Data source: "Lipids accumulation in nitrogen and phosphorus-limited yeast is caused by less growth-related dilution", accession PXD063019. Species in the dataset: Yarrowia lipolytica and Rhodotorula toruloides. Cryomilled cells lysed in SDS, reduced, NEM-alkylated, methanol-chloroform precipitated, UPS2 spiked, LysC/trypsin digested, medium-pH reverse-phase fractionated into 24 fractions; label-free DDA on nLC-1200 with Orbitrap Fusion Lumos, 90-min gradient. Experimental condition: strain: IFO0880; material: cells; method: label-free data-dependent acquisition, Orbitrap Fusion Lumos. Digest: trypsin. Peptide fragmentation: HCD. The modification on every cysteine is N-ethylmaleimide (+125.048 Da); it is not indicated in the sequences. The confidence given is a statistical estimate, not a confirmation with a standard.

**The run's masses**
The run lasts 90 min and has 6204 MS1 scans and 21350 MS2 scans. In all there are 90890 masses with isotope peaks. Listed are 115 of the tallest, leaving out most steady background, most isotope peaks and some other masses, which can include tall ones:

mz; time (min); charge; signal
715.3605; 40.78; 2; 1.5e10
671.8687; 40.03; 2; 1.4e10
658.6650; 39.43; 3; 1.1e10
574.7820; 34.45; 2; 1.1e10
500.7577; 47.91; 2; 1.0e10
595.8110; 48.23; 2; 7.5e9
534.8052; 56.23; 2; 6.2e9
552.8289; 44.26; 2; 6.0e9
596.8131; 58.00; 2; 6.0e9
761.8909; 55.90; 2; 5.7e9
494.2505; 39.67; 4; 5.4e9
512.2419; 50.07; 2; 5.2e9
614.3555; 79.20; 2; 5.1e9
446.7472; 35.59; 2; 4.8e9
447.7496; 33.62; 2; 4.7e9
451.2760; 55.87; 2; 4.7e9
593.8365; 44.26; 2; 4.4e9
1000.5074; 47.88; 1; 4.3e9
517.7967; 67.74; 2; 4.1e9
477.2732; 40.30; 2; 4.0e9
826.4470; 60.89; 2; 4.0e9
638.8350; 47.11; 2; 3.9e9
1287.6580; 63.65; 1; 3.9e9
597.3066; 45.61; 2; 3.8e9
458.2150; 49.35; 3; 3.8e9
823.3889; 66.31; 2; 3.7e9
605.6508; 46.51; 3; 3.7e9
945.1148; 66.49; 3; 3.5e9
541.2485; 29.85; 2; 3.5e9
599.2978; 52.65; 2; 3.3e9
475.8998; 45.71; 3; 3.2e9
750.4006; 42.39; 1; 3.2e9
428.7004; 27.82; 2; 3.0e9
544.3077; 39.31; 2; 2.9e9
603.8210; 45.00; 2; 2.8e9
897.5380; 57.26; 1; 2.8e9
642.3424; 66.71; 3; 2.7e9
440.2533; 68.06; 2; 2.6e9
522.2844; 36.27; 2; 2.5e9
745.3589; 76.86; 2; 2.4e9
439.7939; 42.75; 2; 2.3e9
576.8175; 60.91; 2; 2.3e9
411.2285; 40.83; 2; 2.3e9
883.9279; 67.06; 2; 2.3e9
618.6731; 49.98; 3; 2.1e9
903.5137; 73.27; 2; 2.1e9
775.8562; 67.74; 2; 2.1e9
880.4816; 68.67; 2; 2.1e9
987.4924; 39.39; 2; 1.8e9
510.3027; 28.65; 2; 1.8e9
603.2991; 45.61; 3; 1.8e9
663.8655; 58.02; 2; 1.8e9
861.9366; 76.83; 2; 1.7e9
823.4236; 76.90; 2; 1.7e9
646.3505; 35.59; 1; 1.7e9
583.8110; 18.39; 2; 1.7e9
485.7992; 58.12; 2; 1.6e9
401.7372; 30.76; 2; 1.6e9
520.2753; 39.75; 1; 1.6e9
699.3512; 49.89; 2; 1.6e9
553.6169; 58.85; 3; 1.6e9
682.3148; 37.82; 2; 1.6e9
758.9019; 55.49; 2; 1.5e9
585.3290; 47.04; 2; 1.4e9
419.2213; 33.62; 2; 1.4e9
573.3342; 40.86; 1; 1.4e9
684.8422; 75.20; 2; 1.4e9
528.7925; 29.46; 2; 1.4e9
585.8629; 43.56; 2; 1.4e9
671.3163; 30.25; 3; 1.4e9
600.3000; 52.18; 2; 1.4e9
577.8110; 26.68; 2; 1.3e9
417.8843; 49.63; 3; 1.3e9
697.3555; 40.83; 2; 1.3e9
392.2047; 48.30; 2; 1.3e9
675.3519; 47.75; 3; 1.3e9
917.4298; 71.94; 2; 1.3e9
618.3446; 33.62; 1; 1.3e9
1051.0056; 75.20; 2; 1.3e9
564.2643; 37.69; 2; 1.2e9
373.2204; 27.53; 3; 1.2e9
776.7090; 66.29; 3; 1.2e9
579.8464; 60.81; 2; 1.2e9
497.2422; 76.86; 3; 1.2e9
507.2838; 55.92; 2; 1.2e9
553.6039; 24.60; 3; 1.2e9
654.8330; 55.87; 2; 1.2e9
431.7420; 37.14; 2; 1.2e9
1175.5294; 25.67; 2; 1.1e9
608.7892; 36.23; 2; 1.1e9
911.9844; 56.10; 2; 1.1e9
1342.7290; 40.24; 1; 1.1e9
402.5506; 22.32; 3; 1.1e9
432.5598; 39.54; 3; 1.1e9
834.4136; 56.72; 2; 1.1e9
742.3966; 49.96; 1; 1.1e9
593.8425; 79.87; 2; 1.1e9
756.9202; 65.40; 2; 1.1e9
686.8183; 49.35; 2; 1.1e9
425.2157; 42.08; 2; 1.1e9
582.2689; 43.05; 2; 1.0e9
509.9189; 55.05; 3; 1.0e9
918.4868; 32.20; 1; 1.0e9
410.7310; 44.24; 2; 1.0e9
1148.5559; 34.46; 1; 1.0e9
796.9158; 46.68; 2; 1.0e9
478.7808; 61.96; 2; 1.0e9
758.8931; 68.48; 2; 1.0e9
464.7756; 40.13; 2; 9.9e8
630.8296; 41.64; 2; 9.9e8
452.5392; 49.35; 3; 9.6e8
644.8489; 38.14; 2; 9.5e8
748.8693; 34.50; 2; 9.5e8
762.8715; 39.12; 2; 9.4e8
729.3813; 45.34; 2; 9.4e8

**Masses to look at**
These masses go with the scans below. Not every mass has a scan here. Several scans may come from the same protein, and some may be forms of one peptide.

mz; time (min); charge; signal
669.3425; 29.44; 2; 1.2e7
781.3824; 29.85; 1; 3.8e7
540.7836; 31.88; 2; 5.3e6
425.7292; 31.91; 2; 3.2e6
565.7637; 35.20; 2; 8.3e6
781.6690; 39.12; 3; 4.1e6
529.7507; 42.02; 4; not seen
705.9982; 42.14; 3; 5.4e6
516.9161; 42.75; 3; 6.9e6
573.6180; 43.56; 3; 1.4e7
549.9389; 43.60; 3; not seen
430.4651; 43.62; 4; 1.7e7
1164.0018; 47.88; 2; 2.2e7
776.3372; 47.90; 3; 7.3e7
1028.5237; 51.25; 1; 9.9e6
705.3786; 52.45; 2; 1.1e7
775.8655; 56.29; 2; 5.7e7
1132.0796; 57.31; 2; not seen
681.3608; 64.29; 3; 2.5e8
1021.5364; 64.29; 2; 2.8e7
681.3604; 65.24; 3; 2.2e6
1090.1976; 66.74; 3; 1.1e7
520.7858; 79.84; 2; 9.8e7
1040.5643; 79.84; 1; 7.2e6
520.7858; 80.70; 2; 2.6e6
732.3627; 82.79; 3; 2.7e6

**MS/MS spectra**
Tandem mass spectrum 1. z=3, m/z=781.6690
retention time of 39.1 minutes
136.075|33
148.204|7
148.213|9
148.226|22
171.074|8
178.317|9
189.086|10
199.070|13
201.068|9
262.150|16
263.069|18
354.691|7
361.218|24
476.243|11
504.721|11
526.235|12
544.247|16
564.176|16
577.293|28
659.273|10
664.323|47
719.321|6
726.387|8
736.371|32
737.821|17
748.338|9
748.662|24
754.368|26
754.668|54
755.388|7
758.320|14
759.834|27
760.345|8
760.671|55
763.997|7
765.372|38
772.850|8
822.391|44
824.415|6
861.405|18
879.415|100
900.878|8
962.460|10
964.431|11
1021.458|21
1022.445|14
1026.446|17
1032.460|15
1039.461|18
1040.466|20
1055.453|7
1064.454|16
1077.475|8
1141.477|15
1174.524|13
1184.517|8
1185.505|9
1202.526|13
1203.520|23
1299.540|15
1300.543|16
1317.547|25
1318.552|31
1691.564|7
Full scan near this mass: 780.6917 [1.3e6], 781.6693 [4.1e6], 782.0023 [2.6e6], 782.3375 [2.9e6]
Candidate: ESGNRPICGYDM[+15.9949]GGTSTDVSR - 99%
Source protein: 5-oxoprolinase (AAT19DRAFT_9537, A0A2T0A2F7)
Peak identities:
136.08	imm. Y
189.09	a2+
199.07	b2-H2O+
262.15	y2+
263.07	int DM[+15.9949]
361.22	y3+
476.24	y4+
504.72	y10-H2O++
526.24	b5-H2O+
544.25	b5+
564.18	int CGYD
577.29	y5+
659.27	b11++
664.32	y6+
736.37	b7-H2O+
748.34	y7-NH3+
765.37	y7+
822.39	y8+
861.41	y9-H2O+
879.42	y9+
964.43	b8-H2O+
1021.46	b9-H2O+
1022.45	b9-NH3+
1026.45	y10+
1039.46	b9+
1040.47	b9+ M+1
1055.45	y19-NH3++
1077.48	y11-CH4SO+
1141.48	y11+
1174.52	a10+
1184.52	b10-H2O+
1185.51	b10-NH3+
1202.53	b10+
1299.54	b11-H2O+
1300.54	b11-H2O+ M+1
1317.55	b11+
1318.55	b11+ M+1

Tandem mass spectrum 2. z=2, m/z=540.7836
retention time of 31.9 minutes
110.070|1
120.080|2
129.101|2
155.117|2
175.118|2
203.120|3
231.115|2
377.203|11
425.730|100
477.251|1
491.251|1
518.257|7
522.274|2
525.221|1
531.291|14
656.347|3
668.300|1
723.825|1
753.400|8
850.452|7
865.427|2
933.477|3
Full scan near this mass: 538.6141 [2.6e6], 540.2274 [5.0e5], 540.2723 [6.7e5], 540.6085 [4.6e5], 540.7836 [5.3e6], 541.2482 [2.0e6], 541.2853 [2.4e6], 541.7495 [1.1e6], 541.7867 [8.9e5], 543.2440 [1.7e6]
Candidate: VMPPGGGGVPGR - 90%
Source protein: mitogen-activated protein kinase kinase (AAT19DRAFT_15073, A0A2T0A9M0)
Peak identities:
175.12	y1+
203.12	a2+
231.12	b2+
377.20	y9++
425.73	y10++
491.25	y11++
656.35	y8+
753.40	y9+
850.45	y10+

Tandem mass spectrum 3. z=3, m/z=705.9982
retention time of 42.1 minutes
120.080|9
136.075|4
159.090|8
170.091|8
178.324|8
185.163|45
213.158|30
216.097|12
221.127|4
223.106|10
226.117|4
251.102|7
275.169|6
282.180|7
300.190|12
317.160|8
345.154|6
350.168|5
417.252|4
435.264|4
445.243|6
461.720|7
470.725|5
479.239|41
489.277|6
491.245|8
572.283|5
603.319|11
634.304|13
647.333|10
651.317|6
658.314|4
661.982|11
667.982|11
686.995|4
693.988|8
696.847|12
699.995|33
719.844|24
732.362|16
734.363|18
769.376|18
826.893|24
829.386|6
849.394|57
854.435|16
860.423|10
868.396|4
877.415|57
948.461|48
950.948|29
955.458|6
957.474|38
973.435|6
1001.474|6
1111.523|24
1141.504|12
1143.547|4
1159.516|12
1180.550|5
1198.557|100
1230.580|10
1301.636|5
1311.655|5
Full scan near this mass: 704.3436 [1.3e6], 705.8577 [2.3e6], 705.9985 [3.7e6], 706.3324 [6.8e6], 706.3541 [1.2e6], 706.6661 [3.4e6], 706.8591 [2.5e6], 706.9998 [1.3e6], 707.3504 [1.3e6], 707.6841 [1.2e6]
Candidate: GGTFTDVHASWPQENGERK - 99%
Source protein: 5-oxoprolinase (AAT19DRAFT_9537, A0A2T0A2F7)
Peak identities:
120.08	imm. F
159.09	imm. W
216.10	b3+
226.12	int PQ
345.15	b4-H2O+
350.17	int TFT
470.73	y8-NH3++
479.24	y8++
489.28	y4+
572.28	y9++
603.32	y5+
634.30	y16+++
651.32	y11++
667.98	y17+++
687.00	y18+++
700.00	precursor-H2O+++
719.84	y12++
732.36	y6+
769.38	y13++
826.89	y14++
860.42	y7+
868.40	b9-H2O+
877.42	y15++
950.95	y16++
957.47	y8+
973.44	b10+
1001.47	y17++
1141.50	b11-H2O+
1143.55	y9+
1159.52	b11+
1230.58	y10+
1301.64	y11+
Probably co-isolated: VLSYVDSGVSEGAK/2 at m/z 705.86, with b2+ 213.16, y3+ 275.17, b3+ 300.19, y5+ 491.25, y7+ 647.33, y8+ 734.36, y9+ 849.39, y10+ 948.46, y11+ 1111.52, y12+ 1198.56

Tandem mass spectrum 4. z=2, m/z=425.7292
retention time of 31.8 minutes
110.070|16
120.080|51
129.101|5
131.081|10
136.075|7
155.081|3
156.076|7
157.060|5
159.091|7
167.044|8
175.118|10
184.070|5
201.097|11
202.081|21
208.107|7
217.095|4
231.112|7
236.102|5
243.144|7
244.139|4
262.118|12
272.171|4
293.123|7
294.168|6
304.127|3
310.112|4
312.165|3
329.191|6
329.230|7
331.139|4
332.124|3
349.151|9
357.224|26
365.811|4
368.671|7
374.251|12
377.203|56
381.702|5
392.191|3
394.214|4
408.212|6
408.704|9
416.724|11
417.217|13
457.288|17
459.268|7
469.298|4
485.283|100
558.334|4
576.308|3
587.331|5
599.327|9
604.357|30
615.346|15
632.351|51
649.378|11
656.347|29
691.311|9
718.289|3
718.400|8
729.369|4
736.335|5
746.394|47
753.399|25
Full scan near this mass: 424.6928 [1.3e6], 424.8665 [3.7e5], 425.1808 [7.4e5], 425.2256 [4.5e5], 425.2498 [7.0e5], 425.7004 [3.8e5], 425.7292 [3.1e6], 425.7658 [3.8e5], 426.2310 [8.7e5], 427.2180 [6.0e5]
Relative to scan 2, the neutral mass is about 230.11 Da lighter. The two peak together, so the shorter may have broken off the longer in the ion source. Recurring here: that scan's y1+, y8+, y9+ and y9++.
Candidate: PPGGGGVPGR - 99%
Source protein: mitogen-activated protein kinase kinase (AAT19DRAFT_15073, A0A2T0A9M0)
Peak identities:
175.12	y1+
243.14	y5++
312.17	y3-NH3+
329.19	y3+
377.20	y9++
416.72	precursor-H2O++
417.22	precursor-NH3++
485.28	y5+
599.33	y7+
656.35	y8+
753.40	y9+

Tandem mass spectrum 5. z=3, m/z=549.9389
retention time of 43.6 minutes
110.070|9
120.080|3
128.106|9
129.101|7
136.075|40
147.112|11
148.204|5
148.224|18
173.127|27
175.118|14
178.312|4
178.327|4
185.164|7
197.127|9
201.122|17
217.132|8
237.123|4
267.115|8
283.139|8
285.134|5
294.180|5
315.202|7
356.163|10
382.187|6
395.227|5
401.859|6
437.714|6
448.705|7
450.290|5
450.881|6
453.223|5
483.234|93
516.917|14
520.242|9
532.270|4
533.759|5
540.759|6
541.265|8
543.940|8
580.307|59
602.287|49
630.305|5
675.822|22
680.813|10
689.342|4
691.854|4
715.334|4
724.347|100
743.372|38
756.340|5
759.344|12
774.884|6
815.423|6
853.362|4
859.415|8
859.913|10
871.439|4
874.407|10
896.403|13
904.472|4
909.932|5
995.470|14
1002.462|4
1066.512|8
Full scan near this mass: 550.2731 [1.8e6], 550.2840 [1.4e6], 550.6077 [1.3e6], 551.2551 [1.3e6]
Candidate: VTPFHAVHECVQR - 99%
Source protein: aspartyl aminopeptidase (FGENESH: predicted gene_9.382, A0A0K3CL40)
Peak identities:
110.07	imm. H
120.08	imm. F
173.13	a2+
175.12	y1+
201.12	b2+
382.19	int PFH
448.71	y6++
450.88	y10+++
453.22	int PFHA
483.23	y11+++
516.92	y12+++
533.76	y8++
543.94	precursor-H2O+++
602.29	y9++
630.31	y4+
675.82	y10++
724.35	y11++
759.34	y5+
896.40	y6+
995.47	y7+
1066.51	y8+

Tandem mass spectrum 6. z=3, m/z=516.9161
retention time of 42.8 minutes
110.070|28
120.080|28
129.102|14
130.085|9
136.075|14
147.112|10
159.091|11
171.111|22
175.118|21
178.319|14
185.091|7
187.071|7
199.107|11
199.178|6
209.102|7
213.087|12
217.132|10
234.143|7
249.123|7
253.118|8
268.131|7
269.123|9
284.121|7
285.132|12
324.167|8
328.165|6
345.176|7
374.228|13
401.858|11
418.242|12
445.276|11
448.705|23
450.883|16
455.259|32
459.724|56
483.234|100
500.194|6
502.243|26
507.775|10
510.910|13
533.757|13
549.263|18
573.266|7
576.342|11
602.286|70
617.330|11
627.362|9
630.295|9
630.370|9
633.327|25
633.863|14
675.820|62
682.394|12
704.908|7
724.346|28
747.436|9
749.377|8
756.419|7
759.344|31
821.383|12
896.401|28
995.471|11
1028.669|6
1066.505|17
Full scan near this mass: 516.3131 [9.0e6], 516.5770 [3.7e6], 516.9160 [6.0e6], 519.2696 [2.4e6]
Against scan 5, this peptide measures about 99.07 Da lighter. Recurring here: scan 5's y6++, y7+, y8+, y8++, y9++, y10++, y10+++ and y11++.
Candidate: TPFHAVHECVQR - 99%
Source protein: aspartyl aminopeptidase (FGENESH: predicted gene_9.382, A0A0K3CL40)
Peak identities:
110.07	imm. H
120.08	imm. F
171.11	a2+
175.12	y1+
199.11	b2+
209.10	int HA
285.13	int FH
328.17	b3-H2O+
401.86	y9+++
448.71	y6++
450.88	y10+++
483.23	b4+
510.91	precursor-H2O+++
533.76	y8++
602.29	y9++
630.30	y4+
675.82	y10++
724.35	y11++
759.34	y5+
896.40	y6+
995.47	y7+
1066.51	y8+

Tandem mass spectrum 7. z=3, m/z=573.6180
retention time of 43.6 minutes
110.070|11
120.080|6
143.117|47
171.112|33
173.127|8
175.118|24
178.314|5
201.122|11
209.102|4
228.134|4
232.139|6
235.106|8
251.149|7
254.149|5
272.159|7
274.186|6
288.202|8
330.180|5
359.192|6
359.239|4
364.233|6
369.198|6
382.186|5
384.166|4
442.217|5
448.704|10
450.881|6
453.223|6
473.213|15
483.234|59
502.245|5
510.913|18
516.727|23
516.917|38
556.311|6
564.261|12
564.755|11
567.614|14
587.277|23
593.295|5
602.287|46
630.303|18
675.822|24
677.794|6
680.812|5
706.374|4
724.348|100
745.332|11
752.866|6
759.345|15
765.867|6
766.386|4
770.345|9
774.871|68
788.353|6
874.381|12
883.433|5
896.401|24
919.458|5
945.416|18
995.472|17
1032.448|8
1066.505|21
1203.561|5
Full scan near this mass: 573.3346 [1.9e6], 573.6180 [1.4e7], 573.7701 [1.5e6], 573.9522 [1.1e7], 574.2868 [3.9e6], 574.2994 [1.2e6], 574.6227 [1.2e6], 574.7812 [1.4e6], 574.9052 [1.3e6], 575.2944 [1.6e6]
Against scan 5, the neutral mass is about 71.04 Da heavier. Recurring here: that scan's y6++, y7+, y8+, y9++, y10++, y11++, y11+++ and y12+++. Shifted by that mass: scan 5's b2+ to 272.16 (b3+ here).
Candidate: AVTPFHAVHECVQR - 99%
Source protein: aspartyl aminopeptidase (FGENESH: predicted gene_9.382, A0A0K3CL40)
Peak identities:
110.07	imm. H
120.08	imm. F
143.12	a2+
171.11	b2+
173.13	int VT-CO
175.12	y1+
201.12	int VT
209.10	int HA
228.13	int VQ
254.15	b3-H2O+
272.16	b3+
382.19	int PFH
448.70	y6++
453.22	int PFHA
483.23	y11+++
516.92	y12+++
567.61	precursor-H2O+++
602.29	y9++
630.30	y4+
675.82	y10++
706.37	b7-H2O+
724.35	y11++
759.35	y5+
765.87	y12-H2O++
774.87	y12++
896.40	y6+
995.47	y7+
1066.51	y8+
1203.56	y9+

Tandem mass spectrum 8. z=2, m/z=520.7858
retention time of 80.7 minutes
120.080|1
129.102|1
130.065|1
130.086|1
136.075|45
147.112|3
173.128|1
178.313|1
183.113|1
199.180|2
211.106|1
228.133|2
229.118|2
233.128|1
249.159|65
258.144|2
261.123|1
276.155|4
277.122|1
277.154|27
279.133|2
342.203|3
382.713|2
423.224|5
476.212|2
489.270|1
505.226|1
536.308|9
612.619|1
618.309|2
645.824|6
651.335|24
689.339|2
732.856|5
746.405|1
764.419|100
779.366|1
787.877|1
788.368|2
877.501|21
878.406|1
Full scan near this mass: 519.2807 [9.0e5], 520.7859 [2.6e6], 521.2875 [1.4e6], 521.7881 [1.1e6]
Candidate: YLIDLFEK - 99%
Source protein: aspartyl aminopeptidase (FGENESH: predicted gene_9.382, A0A0K3CL40)
Peak identities:
120.08	imm. F
129.10	y1-H2O+
130.09	y1-NH3+
136.08	imm. Y
147.11	y1+
229.12	int ID
249.16	a2+
258.14	y2-H2O+
276.16	y2+
277.15	b2+
342.20	int LID
382.71	y6++
423.22	y3+
489.27	int IDLF
505.23	int DLFE
536.31	y4+
651.34	y5+
746.41	y6-H2O+
764.42	y6+
877.50	y7+

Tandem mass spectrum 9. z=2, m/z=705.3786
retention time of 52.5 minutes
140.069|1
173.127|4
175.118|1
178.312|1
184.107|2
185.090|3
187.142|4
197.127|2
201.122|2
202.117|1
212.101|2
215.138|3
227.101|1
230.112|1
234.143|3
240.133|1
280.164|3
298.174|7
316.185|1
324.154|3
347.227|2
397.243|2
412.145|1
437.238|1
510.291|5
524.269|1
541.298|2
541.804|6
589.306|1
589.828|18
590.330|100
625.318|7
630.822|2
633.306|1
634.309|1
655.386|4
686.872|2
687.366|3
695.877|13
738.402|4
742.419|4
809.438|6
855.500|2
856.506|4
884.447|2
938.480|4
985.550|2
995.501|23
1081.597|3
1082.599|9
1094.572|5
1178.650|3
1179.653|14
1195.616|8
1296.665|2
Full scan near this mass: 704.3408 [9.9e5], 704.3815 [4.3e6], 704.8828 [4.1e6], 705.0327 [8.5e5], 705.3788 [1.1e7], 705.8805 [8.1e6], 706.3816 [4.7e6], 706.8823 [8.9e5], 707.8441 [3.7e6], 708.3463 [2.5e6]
Candidate: ITTVGEAIDYISK - 99%
Source protein: Acyl carrier protein (RHTO0S_08e04808g, A0A061B1B7)
Peak identities:
187.14	a2+
197.13	b2-H2O+
215.14	b2+
234.14	y2+
298.17	b3-H2O+
316.19	b3+
347.23	y3+
397.24	b4-H2O+
510.29	y4+
589.31	y11-H2O++
625.32	y5+
738.40	y6+
809.44	y7+
938.48	y8+
995.50	y9+
1094.57	y10+
1195.62	y11+
1296.67	y12+
Probably co-isolated: QTPPELSPQALAR/2 at m/z 704.38, with y1+ 175.12, b2+ 230.11, y6+ 655.39, y7+ 742.42, y8+ 855.50, y10+ 1081.60, y11+ 1178.65

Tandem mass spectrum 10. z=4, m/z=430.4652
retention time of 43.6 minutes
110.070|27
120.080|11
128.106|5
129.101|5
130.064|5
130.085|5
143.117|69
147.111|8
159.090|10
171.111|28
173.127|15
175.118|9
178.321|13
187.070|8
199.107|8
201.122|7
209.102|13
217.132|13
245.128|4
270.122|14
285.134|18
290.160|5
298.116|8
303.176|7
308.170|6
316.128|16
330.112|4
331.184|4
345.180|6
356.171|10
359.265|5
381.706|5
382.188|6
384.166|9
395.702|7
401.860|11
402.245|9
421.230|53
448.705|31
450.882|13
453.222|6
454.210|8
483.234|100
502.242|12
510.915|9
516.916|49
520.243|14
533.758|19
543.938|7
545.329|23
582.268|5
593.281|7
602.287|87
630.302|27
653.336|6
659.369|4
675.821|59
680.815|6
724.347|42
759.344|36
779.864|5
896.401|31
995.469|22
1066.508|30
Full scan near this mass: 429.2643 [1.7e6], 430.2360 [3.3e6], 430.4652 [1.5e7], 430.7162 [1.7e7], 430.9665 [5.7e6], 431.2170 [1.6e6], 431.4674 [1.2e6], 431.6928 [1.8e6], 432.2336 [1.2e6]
The same neutral mass as scan 7, in a different charge state and at about the same time. Shared peaks include scan 7's y6++, y7+, y8+, y9++, y10++, y11++, y11+++ and y12+++.
Candidate: AVTPFHAVHECVQR - 99%
Source protein: aspartyl aminopeptidase (FGENESH: predicted gene_9.382, A0A0K3CL40)
Peak identities:
110.07	imm. H
120.08	imm. F
143.12	a2+
171.11	b2+
173.13	int VT-CO
175.12	y1+
199.11	int TP
201.12	int VT
209.10	int HA
217.13	int PF-CO
245.13	int PF
285.13	int FH
303.18	y2+
308.17	int HAV
356.17	y8+++
382.19	int PFH
401.86	y9+++
402.25	y3+
448.71	y6++
450.88	y10+++
453.22	int PFHA
483.23	y11+++
516.92	y12+++
533.76	y8++
593.28	y9-H2O++
602.29	y9++
630.30	y4+
653.34	b6+
675.82	y10++
724.35	y11++
759.34	y5+
896.40	y6+
995.47	y7+
1066.51	y8+

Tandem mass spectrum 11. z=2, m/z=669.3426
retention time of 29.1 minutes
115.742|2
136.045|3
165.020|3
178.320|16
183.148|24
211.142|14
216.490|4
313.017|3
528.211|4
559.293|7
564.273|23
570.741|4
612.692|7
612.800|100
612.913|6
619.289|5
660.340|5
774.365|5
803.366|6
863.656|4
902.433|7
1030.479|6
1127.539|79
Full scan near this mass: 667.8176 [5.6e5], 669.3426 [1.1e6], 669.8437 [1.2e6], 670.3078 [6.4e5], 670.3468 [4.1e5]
Candidate: LPPGAVEDGAAGQR - 90%
Source protein: mitogen-activated protein kinase kinase (AAT19DRAFT_15073, A0A2T0A9M0)
Peak identities:
183.15	a2+
211.14	b2+
559.29	y6+
564.27	y12++
612.80	y13++
660.34	precursor-H2O++
803.37	y8+
902.43	y9+
1030.48	y11+
1127.54	y12+

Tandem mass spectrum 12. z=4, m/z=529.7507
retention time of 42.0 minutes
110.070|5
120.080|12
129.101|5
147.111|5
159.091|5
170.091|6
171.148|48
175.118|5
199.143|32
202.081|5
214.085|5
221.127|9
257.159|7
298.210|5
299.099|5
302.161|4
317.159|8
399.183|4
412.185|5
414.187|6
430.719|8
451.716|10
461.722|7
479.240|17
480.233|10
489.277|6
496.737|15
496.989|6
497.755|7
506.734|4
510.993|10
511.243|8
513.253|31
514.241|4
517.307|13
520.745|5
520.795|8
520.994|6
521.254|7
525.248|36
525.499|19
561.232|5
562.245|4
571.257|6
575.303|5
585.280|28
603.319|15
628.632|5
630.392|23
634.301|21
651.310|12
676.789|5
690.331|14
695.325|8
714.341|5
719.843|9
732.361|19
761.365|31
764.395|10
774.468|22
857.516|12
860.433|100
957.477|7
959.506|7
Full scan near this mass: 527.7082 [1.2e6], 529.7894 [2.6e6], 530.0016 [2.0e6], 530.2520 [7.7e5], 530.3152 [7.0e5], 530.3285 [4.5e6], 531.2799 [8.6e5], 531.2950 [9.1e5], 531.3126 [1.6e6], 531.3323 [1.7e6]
Same neutral mass as scan 3, at another charge and at about the same time. Recurring here: that scan's y4+, y5+, y6+, y8+, y8++, y11++, y12++ and y16+++.
Candidate: GGTFTDVHASWPQENGERK - 99%
Source protein: 5-oxoprolinase (AAT19DRAFT_9537, A0A2T0A2F7)
Peak identities:
110.07	imm. H
120.08	imm. F
129.10	y1-H2O+
147.11	y1+
159.09	imm. W
302.16	y5++
399.18	b8-H2O++
430.72	y7++
479.24	y8++
480.23	y12+++
489.28	y4+
513.25	y13+++
525.25	precursor-H2O++++
525.50	precursor-NH3++++
561.23	b6-H2O+
571.26	b11-H2O++
585.28	y15+++
603.32	y5+
634.30	y16+++
651.31	y11++
719.84	y12++
732.36	y6+
957.48	y8+

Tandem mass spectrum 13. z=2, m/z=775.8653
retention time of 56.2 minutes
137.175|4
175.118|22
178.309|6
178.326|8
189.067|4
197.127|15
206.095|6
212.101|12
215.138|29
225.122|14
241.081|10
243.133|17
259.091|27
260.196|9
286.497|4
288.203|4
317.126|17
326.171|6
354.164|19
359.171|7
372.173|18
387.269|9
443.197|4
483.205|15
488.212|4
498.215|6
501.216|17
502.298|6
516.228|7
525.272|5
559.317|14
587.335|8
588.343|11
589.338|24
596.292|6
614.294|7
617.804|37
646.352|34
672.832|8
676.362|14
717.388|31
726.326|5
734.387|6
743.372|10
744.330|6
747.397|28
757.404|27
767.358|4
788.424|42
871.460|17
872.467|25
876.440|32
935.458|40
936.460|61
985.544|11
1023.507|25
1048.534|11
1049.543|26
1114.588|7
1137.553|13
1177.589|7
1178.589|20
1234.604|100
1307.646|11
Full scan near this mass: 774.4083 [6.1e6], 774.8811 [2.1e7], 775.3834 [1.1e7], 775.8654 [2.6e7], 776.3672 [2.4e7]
Candidate: MGQPNFEASSVLDR - 99%
Source protein: Chitin synthase activator (AAT19DRAFT_11639, A0A2S9ZW51)
Peak identities:
175.12	y1+
189.07	b2+
317.13	b3+
359.17	int PNF
488.21	int PNFE
502.30	y4+
617.80	y11++
672.83	y12-H2O++
676.36	y6+
747.40	y7+
767.36	precursor-NH3++
876.44	y8+
1023.51	y9+
1137.55	y10+
1234.60	y11+
Probably co-isolated: ELEEIM[+15.9949]AASGDVIR/2 at m/z 774.88, with b2+ 243.13, y2+ 288.20, b3+ 372.17, y3+ 387.27, b4+ 501.22, y5+ 559.32, y6+ 646.35, y7+ 717.39, y8+ 788.42, y9+ 935.46, y11+ 1177.59

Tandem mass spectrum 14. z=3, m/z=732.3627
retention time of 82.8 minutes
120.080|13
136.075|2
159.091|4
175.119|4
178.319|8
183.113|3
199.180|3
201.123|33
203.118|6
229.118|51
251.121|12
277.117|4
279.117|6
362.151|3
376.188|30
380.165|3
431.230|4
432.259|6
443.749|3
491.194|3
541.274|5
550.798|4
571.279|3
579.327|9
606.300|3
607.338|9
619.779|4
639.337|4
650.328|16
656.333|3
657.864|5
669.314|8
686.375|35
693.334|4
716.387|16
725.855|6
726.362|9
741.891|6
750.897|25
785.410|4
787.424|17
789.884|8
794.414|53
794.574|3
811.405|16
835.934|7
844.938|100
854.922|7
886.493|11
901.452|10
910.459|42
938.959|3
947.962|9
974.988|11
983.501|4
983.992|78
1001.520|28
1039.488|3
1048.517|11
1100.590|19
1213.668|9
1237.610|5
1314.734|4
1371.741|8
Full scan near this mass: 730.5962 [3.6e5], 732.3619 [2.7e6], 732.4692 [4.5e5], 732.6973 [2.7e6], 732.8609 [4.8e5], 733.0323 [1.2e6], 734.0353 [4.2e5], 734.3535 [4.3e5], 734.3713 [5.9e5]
Candidate: VEFMTSEGTLVDVAHFSGLR - 99%
Source protein: 5-oxoprolinase (AAT19DRAFT_9537, A0A2T0A2F7)
Peak identities:
120.08	imm. F
175.12	y1+
201.12	a2+
229.12	b2+
251.12	int FM-CO
277.12	int EF
279.12	int FM
376.19	b3+
380.17	int FMT
432.26	y4+
443.75	y8++
550.80	y10++
579.33	y5+
607.34	y11++
656.33	y18+++
657.86	y12++
686.38	y13++
716.39	y6+
726.36	precursor-H2O+++
741.89	y14-H2O++
750.90	y14++
785.41	y15-H2O++
787.42	y7+
794.41	y15++
835.93	y16-H2O++
844.94	y16++
886.49	y8+
901.45	y17-H2O++
910.46	y17++
974.99	y18-H2O++
983.50	y9-H2O+
983.99	y18++
1001.52	y9+
1048.52	y19++
1100.59	y10+
1213.67	y11+
1371.74	y13+

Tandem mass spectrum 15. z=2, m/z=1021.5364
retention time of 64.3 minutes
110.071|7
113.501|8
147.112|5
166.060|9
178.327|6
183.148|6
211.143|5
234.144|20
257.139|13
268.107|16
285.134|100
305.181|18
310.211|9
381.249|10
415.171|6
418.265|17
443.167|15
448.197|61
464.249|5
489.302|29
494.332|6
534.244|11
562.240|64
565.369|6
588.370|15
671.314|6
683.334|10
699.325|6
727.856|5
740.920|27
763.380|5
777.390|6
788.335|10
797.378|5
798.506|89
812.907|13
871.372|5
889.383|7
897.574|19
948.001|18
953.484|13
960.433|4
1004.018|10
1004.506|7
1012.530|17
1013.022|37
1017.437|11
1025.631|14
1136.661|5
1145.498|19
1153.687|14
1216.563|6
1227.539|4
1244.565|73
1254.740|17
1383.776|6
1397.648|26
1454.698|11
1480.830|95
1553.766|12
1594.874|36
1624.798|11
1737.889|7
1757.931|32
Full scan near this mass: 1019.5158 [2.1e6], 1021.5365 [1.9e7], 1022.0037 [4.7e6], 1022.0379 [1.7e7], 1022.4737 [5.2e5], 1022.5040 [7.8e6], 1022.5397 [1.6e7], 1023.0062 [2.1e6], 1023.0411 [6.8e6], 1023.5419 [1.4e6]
Candidate: FHYNPETQQVPIVALASK - 99%
Source protein: aspartyl aminopeptidase (FGENESH: predicted gene_9.382, A0A0K3CL40)
Peak identities:
110.07	imm. H
147.11	y1+
183.15	int PI-CO
211.14	int PI
234.14	y2+
257.14	a2+
285.13	b2+
305.18	y3+
310.21	int VPI
381.25	int PIVA
415.17	int HYN
418.27	y4+
448.20	b3+
489.30	y5+
494.33	int PIVAL
534.24	a4+
562.24	b4+
565.37	int PIVALA
588.37	y6+
671.31	b11++
683.33	int PETQQV
727.86	b12++
740.92	y14++
777.39	b13++
788.34	b6+
798.51	y8+
812.91	b14++
871.37	b7-H2O+
889.38	b7+
897.57	y9+
948.00	y17++
1012.53	precursor-H2O++
1013.02	precursor-NH3++
1017.44	b8+
1025.63	y10+
1136.66	y11-NH3+
1145.50	b9+
1153.69	y11+
1216.56	a10+
1227.54	b10-NH3+
1244.57	b10+
1254.74	y12+
1383.78	y13+
1454.70	b12+
1480.83	y14+
1553.77	b13+
1594.87	y15+
1624.80	b14+
1737.89	b15+
1757.93	y16+

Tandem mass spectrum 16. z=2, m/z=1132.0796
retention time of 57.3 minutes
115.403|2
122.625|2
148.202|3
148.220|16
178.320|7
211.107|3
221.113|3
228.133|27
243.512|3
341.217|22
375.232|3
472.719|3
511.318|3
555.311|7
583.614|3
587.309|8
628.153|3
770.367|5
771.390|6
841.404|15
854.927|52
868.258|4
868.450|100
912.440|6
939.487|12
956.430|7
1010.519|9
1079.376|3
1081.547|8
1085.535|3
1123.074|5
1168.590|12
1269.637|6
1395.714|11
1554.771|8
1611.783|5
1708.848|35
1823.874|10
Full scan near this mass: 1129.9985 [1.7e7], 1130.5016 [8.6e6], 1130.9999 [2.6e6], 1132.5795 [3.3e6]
Candidate: VQLVDPGPSTTSAAAPPSPDLSR - 99%
Source protein: Uncharacterized protein (AAT19DRAFT_16268, A0A2T0A683)
Peak identities:
211.11	b2-NH3+
228.13	b2+
341.22	b3+
375.23	y3+
555.31	b5+
587.31	y5+
771.39	y7+
854.93	y18++
868.45	y8+
912.44	y19++
939.49	y9+
1010.52	y10+
1081.55	y11+
1123.07	precursor-H2O++
1168.59	y12+
1269.64	y13+
1395.71	b15+
1554.77	y16+
1611.78	y17+
1708.85	y18+
1823.87	y19+

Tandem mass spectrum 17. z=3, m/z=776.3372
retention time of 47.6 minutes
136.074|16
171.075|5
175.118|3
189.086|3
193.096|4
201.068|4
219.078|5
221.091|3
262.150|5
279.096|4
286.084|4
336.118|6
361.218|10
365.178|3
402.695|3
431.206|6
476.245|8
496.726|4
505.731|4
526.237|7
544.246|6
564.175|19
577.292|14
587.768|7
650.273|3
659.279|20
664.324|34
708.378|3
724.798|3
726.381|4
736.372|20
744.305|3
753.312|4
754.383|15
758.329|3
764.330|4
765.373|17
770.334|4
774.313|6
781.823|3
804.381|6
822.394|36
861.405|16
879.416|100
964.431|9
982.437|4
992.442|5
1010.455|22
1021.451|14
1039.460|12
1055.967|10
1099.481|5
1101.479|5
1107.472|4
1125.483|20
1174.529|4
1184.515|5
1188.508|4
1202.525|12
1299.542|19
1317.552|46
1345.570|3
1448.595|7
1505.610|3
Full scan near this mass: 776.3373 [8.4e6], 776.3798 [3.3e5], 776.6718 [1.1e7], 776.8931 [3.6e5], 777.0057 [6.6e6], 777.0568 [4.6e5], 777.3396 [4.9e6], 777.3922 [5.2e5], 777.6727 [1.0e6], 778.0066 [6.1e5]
Compared with scan 1, the neutral mass is about 16.00 Da lighter. Recurring here: scan 1's y2+, y3+, y4+, y5+, y6+, y7+, y8+ and y9+. Shifted by that mass: scan 1's y10+ to 1010.46, y11+ to 1125.48.
Candidate: ESGNRPICGYDMGGTSTDVSR - 99%
Source protein: 5-oxoprolinase (AAT19DRAFT_9537, A0A2T0A2F7)
Peak identities:
136.07	imm. Y
175.12	y1+
189.09	a2+
193.10	int GY-CO
221.09	int GY
262.15	y2+
279.10	int YD
286.08	int CG
336.12	int GYD
361.22	y3+
402.70	y8-H2O++
431.21	y9-H2O++
476.25	y4+
496.73	y10-H2O++
505.73	y10++
526.24	b5-H2O+
544.25	b5+
564.18	int CGYD
577.29	y5+
650.27	b11-H2O++
659.28	b11++
664.32	y6+
724.80	b12++
736.37	b7-H2O+
744.31	b13-H2O++
753.31	b13++
754.38	b7+
765.37	y7+
770.33	precursor-H2O+++
774.31	int PICGYD
781.82	b14++
804.38	y8-H2O+
822.39	y8+
861.41	y9-H2O+
879.42	y9+
964.43	b8-H2O+
982.44	b8+
992.44	y10-H2O+
1010.46	y10+
1021.45	b9-H2O+
1039.46	b9+
1055.97	y19++
1099.48	y20++
1107.47	y11-H2O+
1125.48	y11+
1174.53	a10+
1184.52	b10-H2O+
1202.53	b10+
1299.54	b11-H2O+
1317.55	b11+
1345.57	y13+
1448.60	b12+
1505.61	b13+

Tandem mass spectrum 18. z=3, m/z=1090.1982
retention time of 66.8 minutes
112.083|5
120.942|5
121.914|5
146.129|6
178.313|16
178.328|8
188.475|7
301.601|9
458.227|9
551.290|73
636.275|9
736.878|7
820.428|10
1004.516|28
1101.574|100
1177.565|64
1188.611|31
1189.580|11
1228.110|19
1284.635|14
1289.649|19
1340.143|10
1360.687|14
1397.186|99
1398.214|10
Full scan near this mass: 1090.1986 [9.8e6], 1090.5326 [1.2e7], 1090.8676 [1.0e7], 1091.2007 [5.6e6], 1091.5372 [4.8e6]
Candidate: LSSTSPQLTPNSEHANPFATSPPSPSSGFLGR - 90%
Source protein: Uncharacterized protein (AAT19DRAFT_16268, A0A2T0A683)
Peak identities:
458.23	b5-H2O+
551.29	y11++
636.28	int PNSEHA
820.43	y8+
1004.52	y10+
1101.57	y11+
1177.57	y23++
1188.61	y12+
1284.64	y25++
1289.65	y13+
1340.14	y26-NH3++
1360.69	y14+
1397.19	y27++

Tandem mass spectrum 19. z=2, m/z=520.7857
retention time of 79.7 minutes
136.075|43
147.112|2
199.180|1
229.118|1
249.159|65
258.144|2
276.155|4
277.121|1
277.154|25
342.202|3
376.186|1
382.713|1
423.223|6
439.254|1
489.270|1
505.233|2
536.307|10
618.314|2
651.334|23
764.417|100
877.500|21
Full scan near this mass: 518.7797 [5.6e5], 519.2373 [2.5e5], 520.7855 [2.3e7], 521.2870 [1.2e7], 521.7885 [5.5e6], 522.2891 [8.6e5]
The same precursor as scan 8. Recurring here: scan 8's y1+, y2+, y3+, y4+, y5+, y6+, y6++ and y7+.
Candidate: YLIDLFEK - 99%
Source protein: aspartyl aminopeptidase (FGENESH: predicted gene_9.382, A0A0K3CL40)
Peak identities:
136.08	imm. Y
147.11	y1+
229.12	int ID
249.16	a2+
258.14	y2-H2O+
276.16	y2+
277.15	b2+
342.20	int LID
376.19	int DLF
382.71	y6++
423.22	y3+
439.25	y7++
489.27	int IDLF
536.31	y4+
651.33	y5+
764.42	y6+
877.50	y7+

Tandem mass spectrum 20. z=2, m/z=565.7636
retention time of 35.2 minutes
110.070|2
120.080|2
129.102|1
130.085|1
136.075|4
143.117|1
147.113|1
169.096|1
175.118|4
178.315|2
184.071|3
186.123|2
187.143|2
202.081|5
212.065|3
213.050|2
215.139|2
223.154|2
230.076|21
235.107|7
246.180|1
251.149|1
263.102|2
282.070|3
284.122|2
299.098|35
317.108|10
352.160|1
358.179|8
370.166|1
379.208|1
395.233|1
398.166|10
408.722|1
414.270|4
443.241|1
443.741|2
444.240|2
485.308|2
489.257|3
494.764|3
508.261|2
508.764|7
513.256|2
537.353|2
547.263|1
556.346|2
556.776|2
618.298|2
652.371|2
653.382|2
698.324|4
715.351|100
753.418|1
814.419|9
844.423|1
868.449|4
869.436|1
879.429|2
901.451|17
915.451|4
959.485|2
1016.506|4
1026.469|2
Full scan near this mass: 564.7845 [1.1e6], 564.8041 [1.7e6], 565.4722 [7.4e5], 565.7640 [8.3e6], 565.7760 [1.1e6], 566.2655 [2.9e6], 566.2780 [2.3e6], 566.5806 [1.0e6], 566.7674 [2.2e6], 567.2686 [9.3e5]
Candidate: NDSVPEWQR - 99%
Source protein: BY PROTMAP: gi|647394255|emb|CDR35483.1| RHTO0S01e00254g1_1 [Rhodosporidium toruloides] (FGENESH: predicted gene_10.335, A0A0K3CLQ3)
Peak identities:
175.12	y1+
202.08	a2+
212.07	b2-H2O+
213.05	b2-NH3+
230.08	b2+
299.10	b3-H2O+
317.11	b3+
358.18	y5++
398.17	b4-H2O+
489.26	y3+
618.30	y4+
698.32	y5-NH3+
715.35	y5+
814.42	y6+
901.45	y7+

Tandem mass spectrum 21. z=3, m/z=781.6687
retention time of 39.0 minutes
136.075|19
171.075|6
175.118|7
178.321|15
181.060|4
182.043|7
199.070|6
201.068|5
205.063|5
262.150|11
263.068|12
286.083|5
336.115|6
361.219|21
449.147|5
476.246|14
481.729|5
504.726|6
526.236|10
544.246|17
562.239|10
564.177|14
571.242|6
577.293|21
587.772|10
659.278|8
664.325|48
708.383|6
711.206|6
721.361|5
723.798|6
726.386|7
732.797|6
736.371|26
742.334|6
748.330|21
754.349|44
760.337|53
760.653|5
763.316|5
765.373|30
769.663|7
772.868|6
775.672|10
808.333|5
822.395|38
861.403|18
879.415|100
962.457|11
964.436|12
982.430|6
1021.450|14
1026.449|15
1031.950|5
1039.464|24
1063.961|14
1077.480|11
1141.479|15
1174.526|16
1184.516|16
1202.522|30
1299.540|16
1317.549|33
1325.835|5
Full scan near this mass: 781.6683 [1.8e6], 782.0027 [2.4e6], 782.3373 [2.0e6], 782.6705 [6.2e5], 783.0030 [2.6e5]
Same precursor as scan 1 and at about the same time. Shared peaks include scan 1's y4+, y5+, y6+, y7+, y8+, y9+, y10+ and y11+.
Candidate: ESGNRPICGYDM[+15.9949]GGTSTDVSR - 99%
Source protein: 5-oxoprolinase (AAT19DRAFT_9537, A0A2T0A2F7)
Peak identities:
136.08	imm. Y
175.12	y1+
199.07	b2-H2O+
205.06	int M[+15.9949]G
262.15	y2+
263.07	int DM[+15.9949]
286.08	int CG
336.12	int GYD
361.22	y3+
449.15	int CGY
476.25	y4+
504.73	y10-H2O++
526.24	b5-H2O+
544.25	b5+
562.24	y11-H2O++
564.18	int CGYD
571.24	y11++
577.29	y5+
659.28	b11++
664.33	y6+
723.80	b12-H2O++
732.80	b12++
736.37	b7-H2O+
760.34	precursor-CH4SO+++
765.37	y7+
775.67	precursor-H2O+++
822.40	y8+
861.40	y9-H2O+
879.42	y9+
962.46	y10-CH4SO+
964.44	b8-H2O+
982.43	b8+
1021.45	b9-H2O+
1026.45	y10+
1039.46	b9+
1063.96	y19++
1077.48	y11-CH4SO+
1141.48	y11+
1174.53	a10+
1184.52	b10-H2O+
1202.52	b10+
1299.54	b11-H2O+
1317.55	b11+

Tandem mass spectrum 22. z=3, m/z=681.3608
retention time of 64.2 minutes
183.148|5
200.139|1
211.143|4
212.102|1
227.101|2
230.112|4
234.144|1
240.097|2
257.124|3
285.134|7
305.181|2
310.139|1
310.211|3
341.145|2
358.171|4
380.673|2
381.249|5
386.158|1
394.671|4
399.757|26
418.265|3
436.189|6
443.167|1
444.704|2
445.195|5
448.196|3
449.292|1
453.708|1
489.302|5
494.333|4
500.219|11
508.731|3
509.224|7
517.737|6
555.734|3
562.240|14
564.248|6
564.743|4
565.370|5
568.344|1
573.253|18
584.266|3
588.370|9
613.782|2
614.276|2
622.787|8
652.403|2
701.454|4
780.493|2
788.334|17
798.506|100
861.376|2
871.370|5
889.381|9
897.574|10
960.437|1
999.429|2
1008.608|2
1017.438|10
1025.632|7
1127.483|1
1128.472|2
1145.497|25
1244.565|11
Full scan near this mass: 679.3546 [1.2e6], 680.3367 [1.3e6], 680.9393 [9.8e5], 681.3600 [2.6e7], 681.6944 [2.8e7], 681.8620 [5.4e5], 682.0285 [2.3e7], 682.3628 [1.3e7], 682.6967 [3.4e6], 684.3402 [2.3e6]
Same neutral mass as scan 15, at another charge and at about the same time. The peaks in common include scan 15's y2+, y3+, y4+, y5+, y6+, y8+, y9+ and y10+.
Candidate: FHYNPETQQVPIVALASK - 99%
Source protein: aspartyl aminopeptidase (FGENESH: predicted gene_9.382, A0A0K3CL40)
Peak identities:
183.15	int PI-CO
211.14	int PI
212.10	int NP
227.10	int PE
230.11	int TQ
234.14	y2+
257.12	int QQ
285.13	b2+
305.18	y3+
310.21	int VPI
341.15	int NPE
358.17	int TQQ
381.25	int PIVA
386.16	b6-NH3++
394.67	b6++
399.76	y8++
418.27	y4+
436.19	b7-H2O++
445.20	b7++
448.20	b3+
449.29	y9++
489.30	y5+
494.33	int PIVAL
500.22	b8-H2O++
509.22	b8++
562.24	b4+
564.25	b9-H2O++
564.74	b9-NH3++
565.37	int PIVALA
568.34	y11-H2O++
573.25	b9++
584.27	int PETQQ
588.37	y6+
613.78	b10-H2O++
614.28	b10-NH3++
622.79	b10++
701.45	y7+
780.49	y8-H2O+
788.33	b6+
798.51	y8+
871.37	b7-H2O+
889.38	b7+
897.57	y9+
999.43	b8-H2O+
1008.61	y10-NH3+
1017.44	b8+
1025.63	y10+
1127.48	b9-H2O+
1128.47	b9-NH3+
1145.50	b9+
1244.57	b10+

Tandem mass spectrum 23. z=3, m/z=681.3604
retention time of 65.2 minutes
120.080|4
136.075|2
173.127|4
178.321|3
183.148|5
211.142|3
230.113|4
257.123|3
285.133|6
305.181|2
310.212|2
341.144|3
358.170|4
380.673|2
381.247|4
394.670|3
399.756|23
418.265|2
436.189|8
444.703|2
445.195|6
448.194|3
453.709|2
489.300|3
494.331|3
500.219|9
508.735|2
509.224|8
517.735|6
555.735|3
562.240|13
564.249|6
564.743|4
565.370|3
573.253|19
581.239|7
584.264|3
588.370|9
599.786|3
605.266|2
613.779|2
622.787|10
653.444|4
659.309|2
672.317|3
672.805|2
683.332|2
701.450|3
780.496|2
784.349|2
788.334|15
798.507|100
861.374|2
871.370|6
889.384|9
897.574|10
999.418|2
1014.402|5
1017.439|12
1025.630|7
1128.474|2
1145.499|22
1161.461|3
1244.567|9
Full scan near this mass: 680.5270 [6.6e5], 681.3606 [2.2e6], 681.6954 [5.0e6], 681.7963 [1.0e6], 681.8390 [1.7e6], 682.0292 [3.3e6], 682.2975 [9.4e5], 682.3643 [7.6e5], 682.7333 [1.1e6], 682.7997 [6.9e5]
Same neutral mass as scan 15, in a different charge state. Recurring here: scan 15's b10+, y3+, y4+, y5+, y6+, y8+, y9+ and y10+.
Candidate: FHYNPETQQVPIVALASK - 99%
Source protein: aspartyl aminopeptidase (FGENESH: predicted gene_9.382, A0A0K3CL40)
Peak identities:
120.08	imm. F
136.08	imm. Y
183.15	int PI-CO
211.14	int PI
230.11	int TQ
257.12	int QQ
285.13	b2+
305.18	y3+
310.21	int VPI
341.14	int NPE
358.17	int TQQ
381.25	int PIVA
394.67	b6++
399.76	y8++
418.27	y4+
436.19	b7-H2O++
445.20	b7++
448.19	b3+
489.30	y5+
494.33	int PIVAL
500.22	b8-H2O++
509.22	b8++
562.24	b4+
564.25	b9-H2O++
564.74	b9-NH3++
565.37	int PIVALA
573.25	b9++
584.26	int PETQQ
588.37	y6+
613.78	b10-H2O++
622.79	b10++
683.33	int PETQQV
701.45	y7+
780.50	y8-H2O+
788.33	b6+
798.51	y8+
871.37	b7-H2O+
889.38	b7+
897.57	y9+
1017.44	b8+
1025.63	y10+
1128.47	b9-NH3+
1145.50	b9+
1244.57	b10+

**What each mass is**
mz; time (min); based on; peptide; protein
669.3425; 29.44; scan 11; LPPGAVEDGAAGQR; mitogen-activated protein kinase kinase (A0A2T0A9M0)
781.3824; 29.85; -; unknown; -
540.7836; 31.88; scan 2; VMPPGGGGVPGR; mitogen-activated protein kinase kinase (A0A2T0A9M0)
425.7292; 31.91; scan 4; PPGGGGVPGR; mitogen-activated protein kinase kinase (A0A2T0A9M0)
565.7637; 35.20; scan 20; NDSVPEWQR; BY PROTMAP: gi|647394255|emb|CDR35483.1| RHTO0S01e00254g1_1 [Rhodosporidium toruloides] (A0A0K3CLQ3)
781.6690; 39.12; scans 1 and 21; ESGNRPICGYDM[+15.9949]GGTSTDVSR; 5-oxoprolinase (A0A2T0A2F7)
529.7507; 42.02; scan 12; GGTFTDVHASWPQENGERK; 5-oxoprolinase (A0A2T0A2F7)
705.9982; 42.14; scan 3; GGTFTDVHASWPQENGERK; 5-oxoprolinase (A0A2T0A2F7)
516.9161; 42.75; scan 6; TPFHAVHECVQR; aspartyl aminopeptidase (A0A0K3CL40)
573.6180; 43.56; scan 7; AVTPFHAVHECVQR; aspartyl aminopeptidase (A0A0K3CL40)
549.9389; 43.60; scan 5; VTPFHAVHECVQR; aspartyl aminopeptidase (A0A0K3CL40)
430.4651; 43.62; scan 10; AVTPFHAVHECVQR; aspartyl aminopeptidase (A0A0K3CL40)
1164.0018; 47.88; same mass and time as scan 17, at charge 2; ESGNRPICGYDMGGTSTDVSR; 5-oxoprolinase (A0A2T0A2F7)
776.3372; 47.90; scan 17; ESGNRPICGYDMGGTSTDVSR; 5-oxoprolinase (A0A2T0A2F7)
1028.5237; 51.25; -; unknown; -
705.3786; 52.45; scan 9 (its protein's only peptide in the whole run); ITTVGEAIDYISK; Acyl carrier protein (A0A061B1B7) (rests on one peptide)
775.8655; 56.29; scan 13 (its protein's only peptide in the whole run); MGQPNFEASSVLDR; Chitin synthase activator (A0A2S9ZW51) (rests on one peptide)
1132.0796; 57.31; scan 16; VQLVDPGPSTTSAAAPPSPDLSR; Uncharacterized protein (A0A2T0A683)
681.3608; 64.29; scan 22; FHYNPETQQVPIVALASK; aspartyl aminopeptidase (A0A0K3CL40)
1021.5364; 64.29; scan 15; FHYNPETQQVPIVALASK; aspartyl aminopeptidase (A0A0K3CL40)
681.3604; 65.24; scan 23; FHYNPETQQVPIVALASK; aspartyl aminopeptidase (A0A0K3CL40)
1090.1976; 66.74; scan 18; LSSTSPQLTPNSEHANPFATSPPSPSSGFLGR; Uncharacterized protein (A0A2T0A683)
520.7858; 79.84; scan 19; YLIDLFEK; aspartyl aminopeptidase (A0A0K3CL40)
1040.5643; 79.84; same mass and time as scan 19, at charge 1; YLIDLFEK; aspartyl aminopeptidase (A0A0K3CL40)
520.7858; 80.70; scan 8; YLIDLFEK; aspartyl aminopeptidase (A0A0K3CL40)
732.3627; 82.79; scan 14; VEFMTSEGTLVDVAHFSGLR; 5-oxoprolinase (A0A2T0A2F7)

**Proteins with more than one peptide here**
- Scans 1, 3, 12, 14, 17 and 21: 3 peptides of 5-oxoprolinase (AAT19DRAFT_9537, A0A2T0A2F7). These scans cover residues 22-40, 300-319 and 341-361 of its 761 residues.
- Scans 2, 4 and 11: 3 peptides of mitogen-activated protein kinase kinase (AAT19DRAFT_15073, A0A2T0A9M0). These scans cover residues 171-182 and 311-324 of its 679 residues.
- Scans 5, 6, 7, 8, 10, 15, 19, 22 and 23: 5 peptides of aspartyl aminopeptidase (FGENESH: predicted gene_9.382, A0A0K3CL40). These scans cover residues 23-36, 183-200 and 473-480 of its 496 residues.
- Scans 16 and 18: 2 peptides of Uncharacterized protein (AAT19DRAFT_16268, A0A2T0A683). These scans cover residues 63-94 and 153-175 of its 541 residues.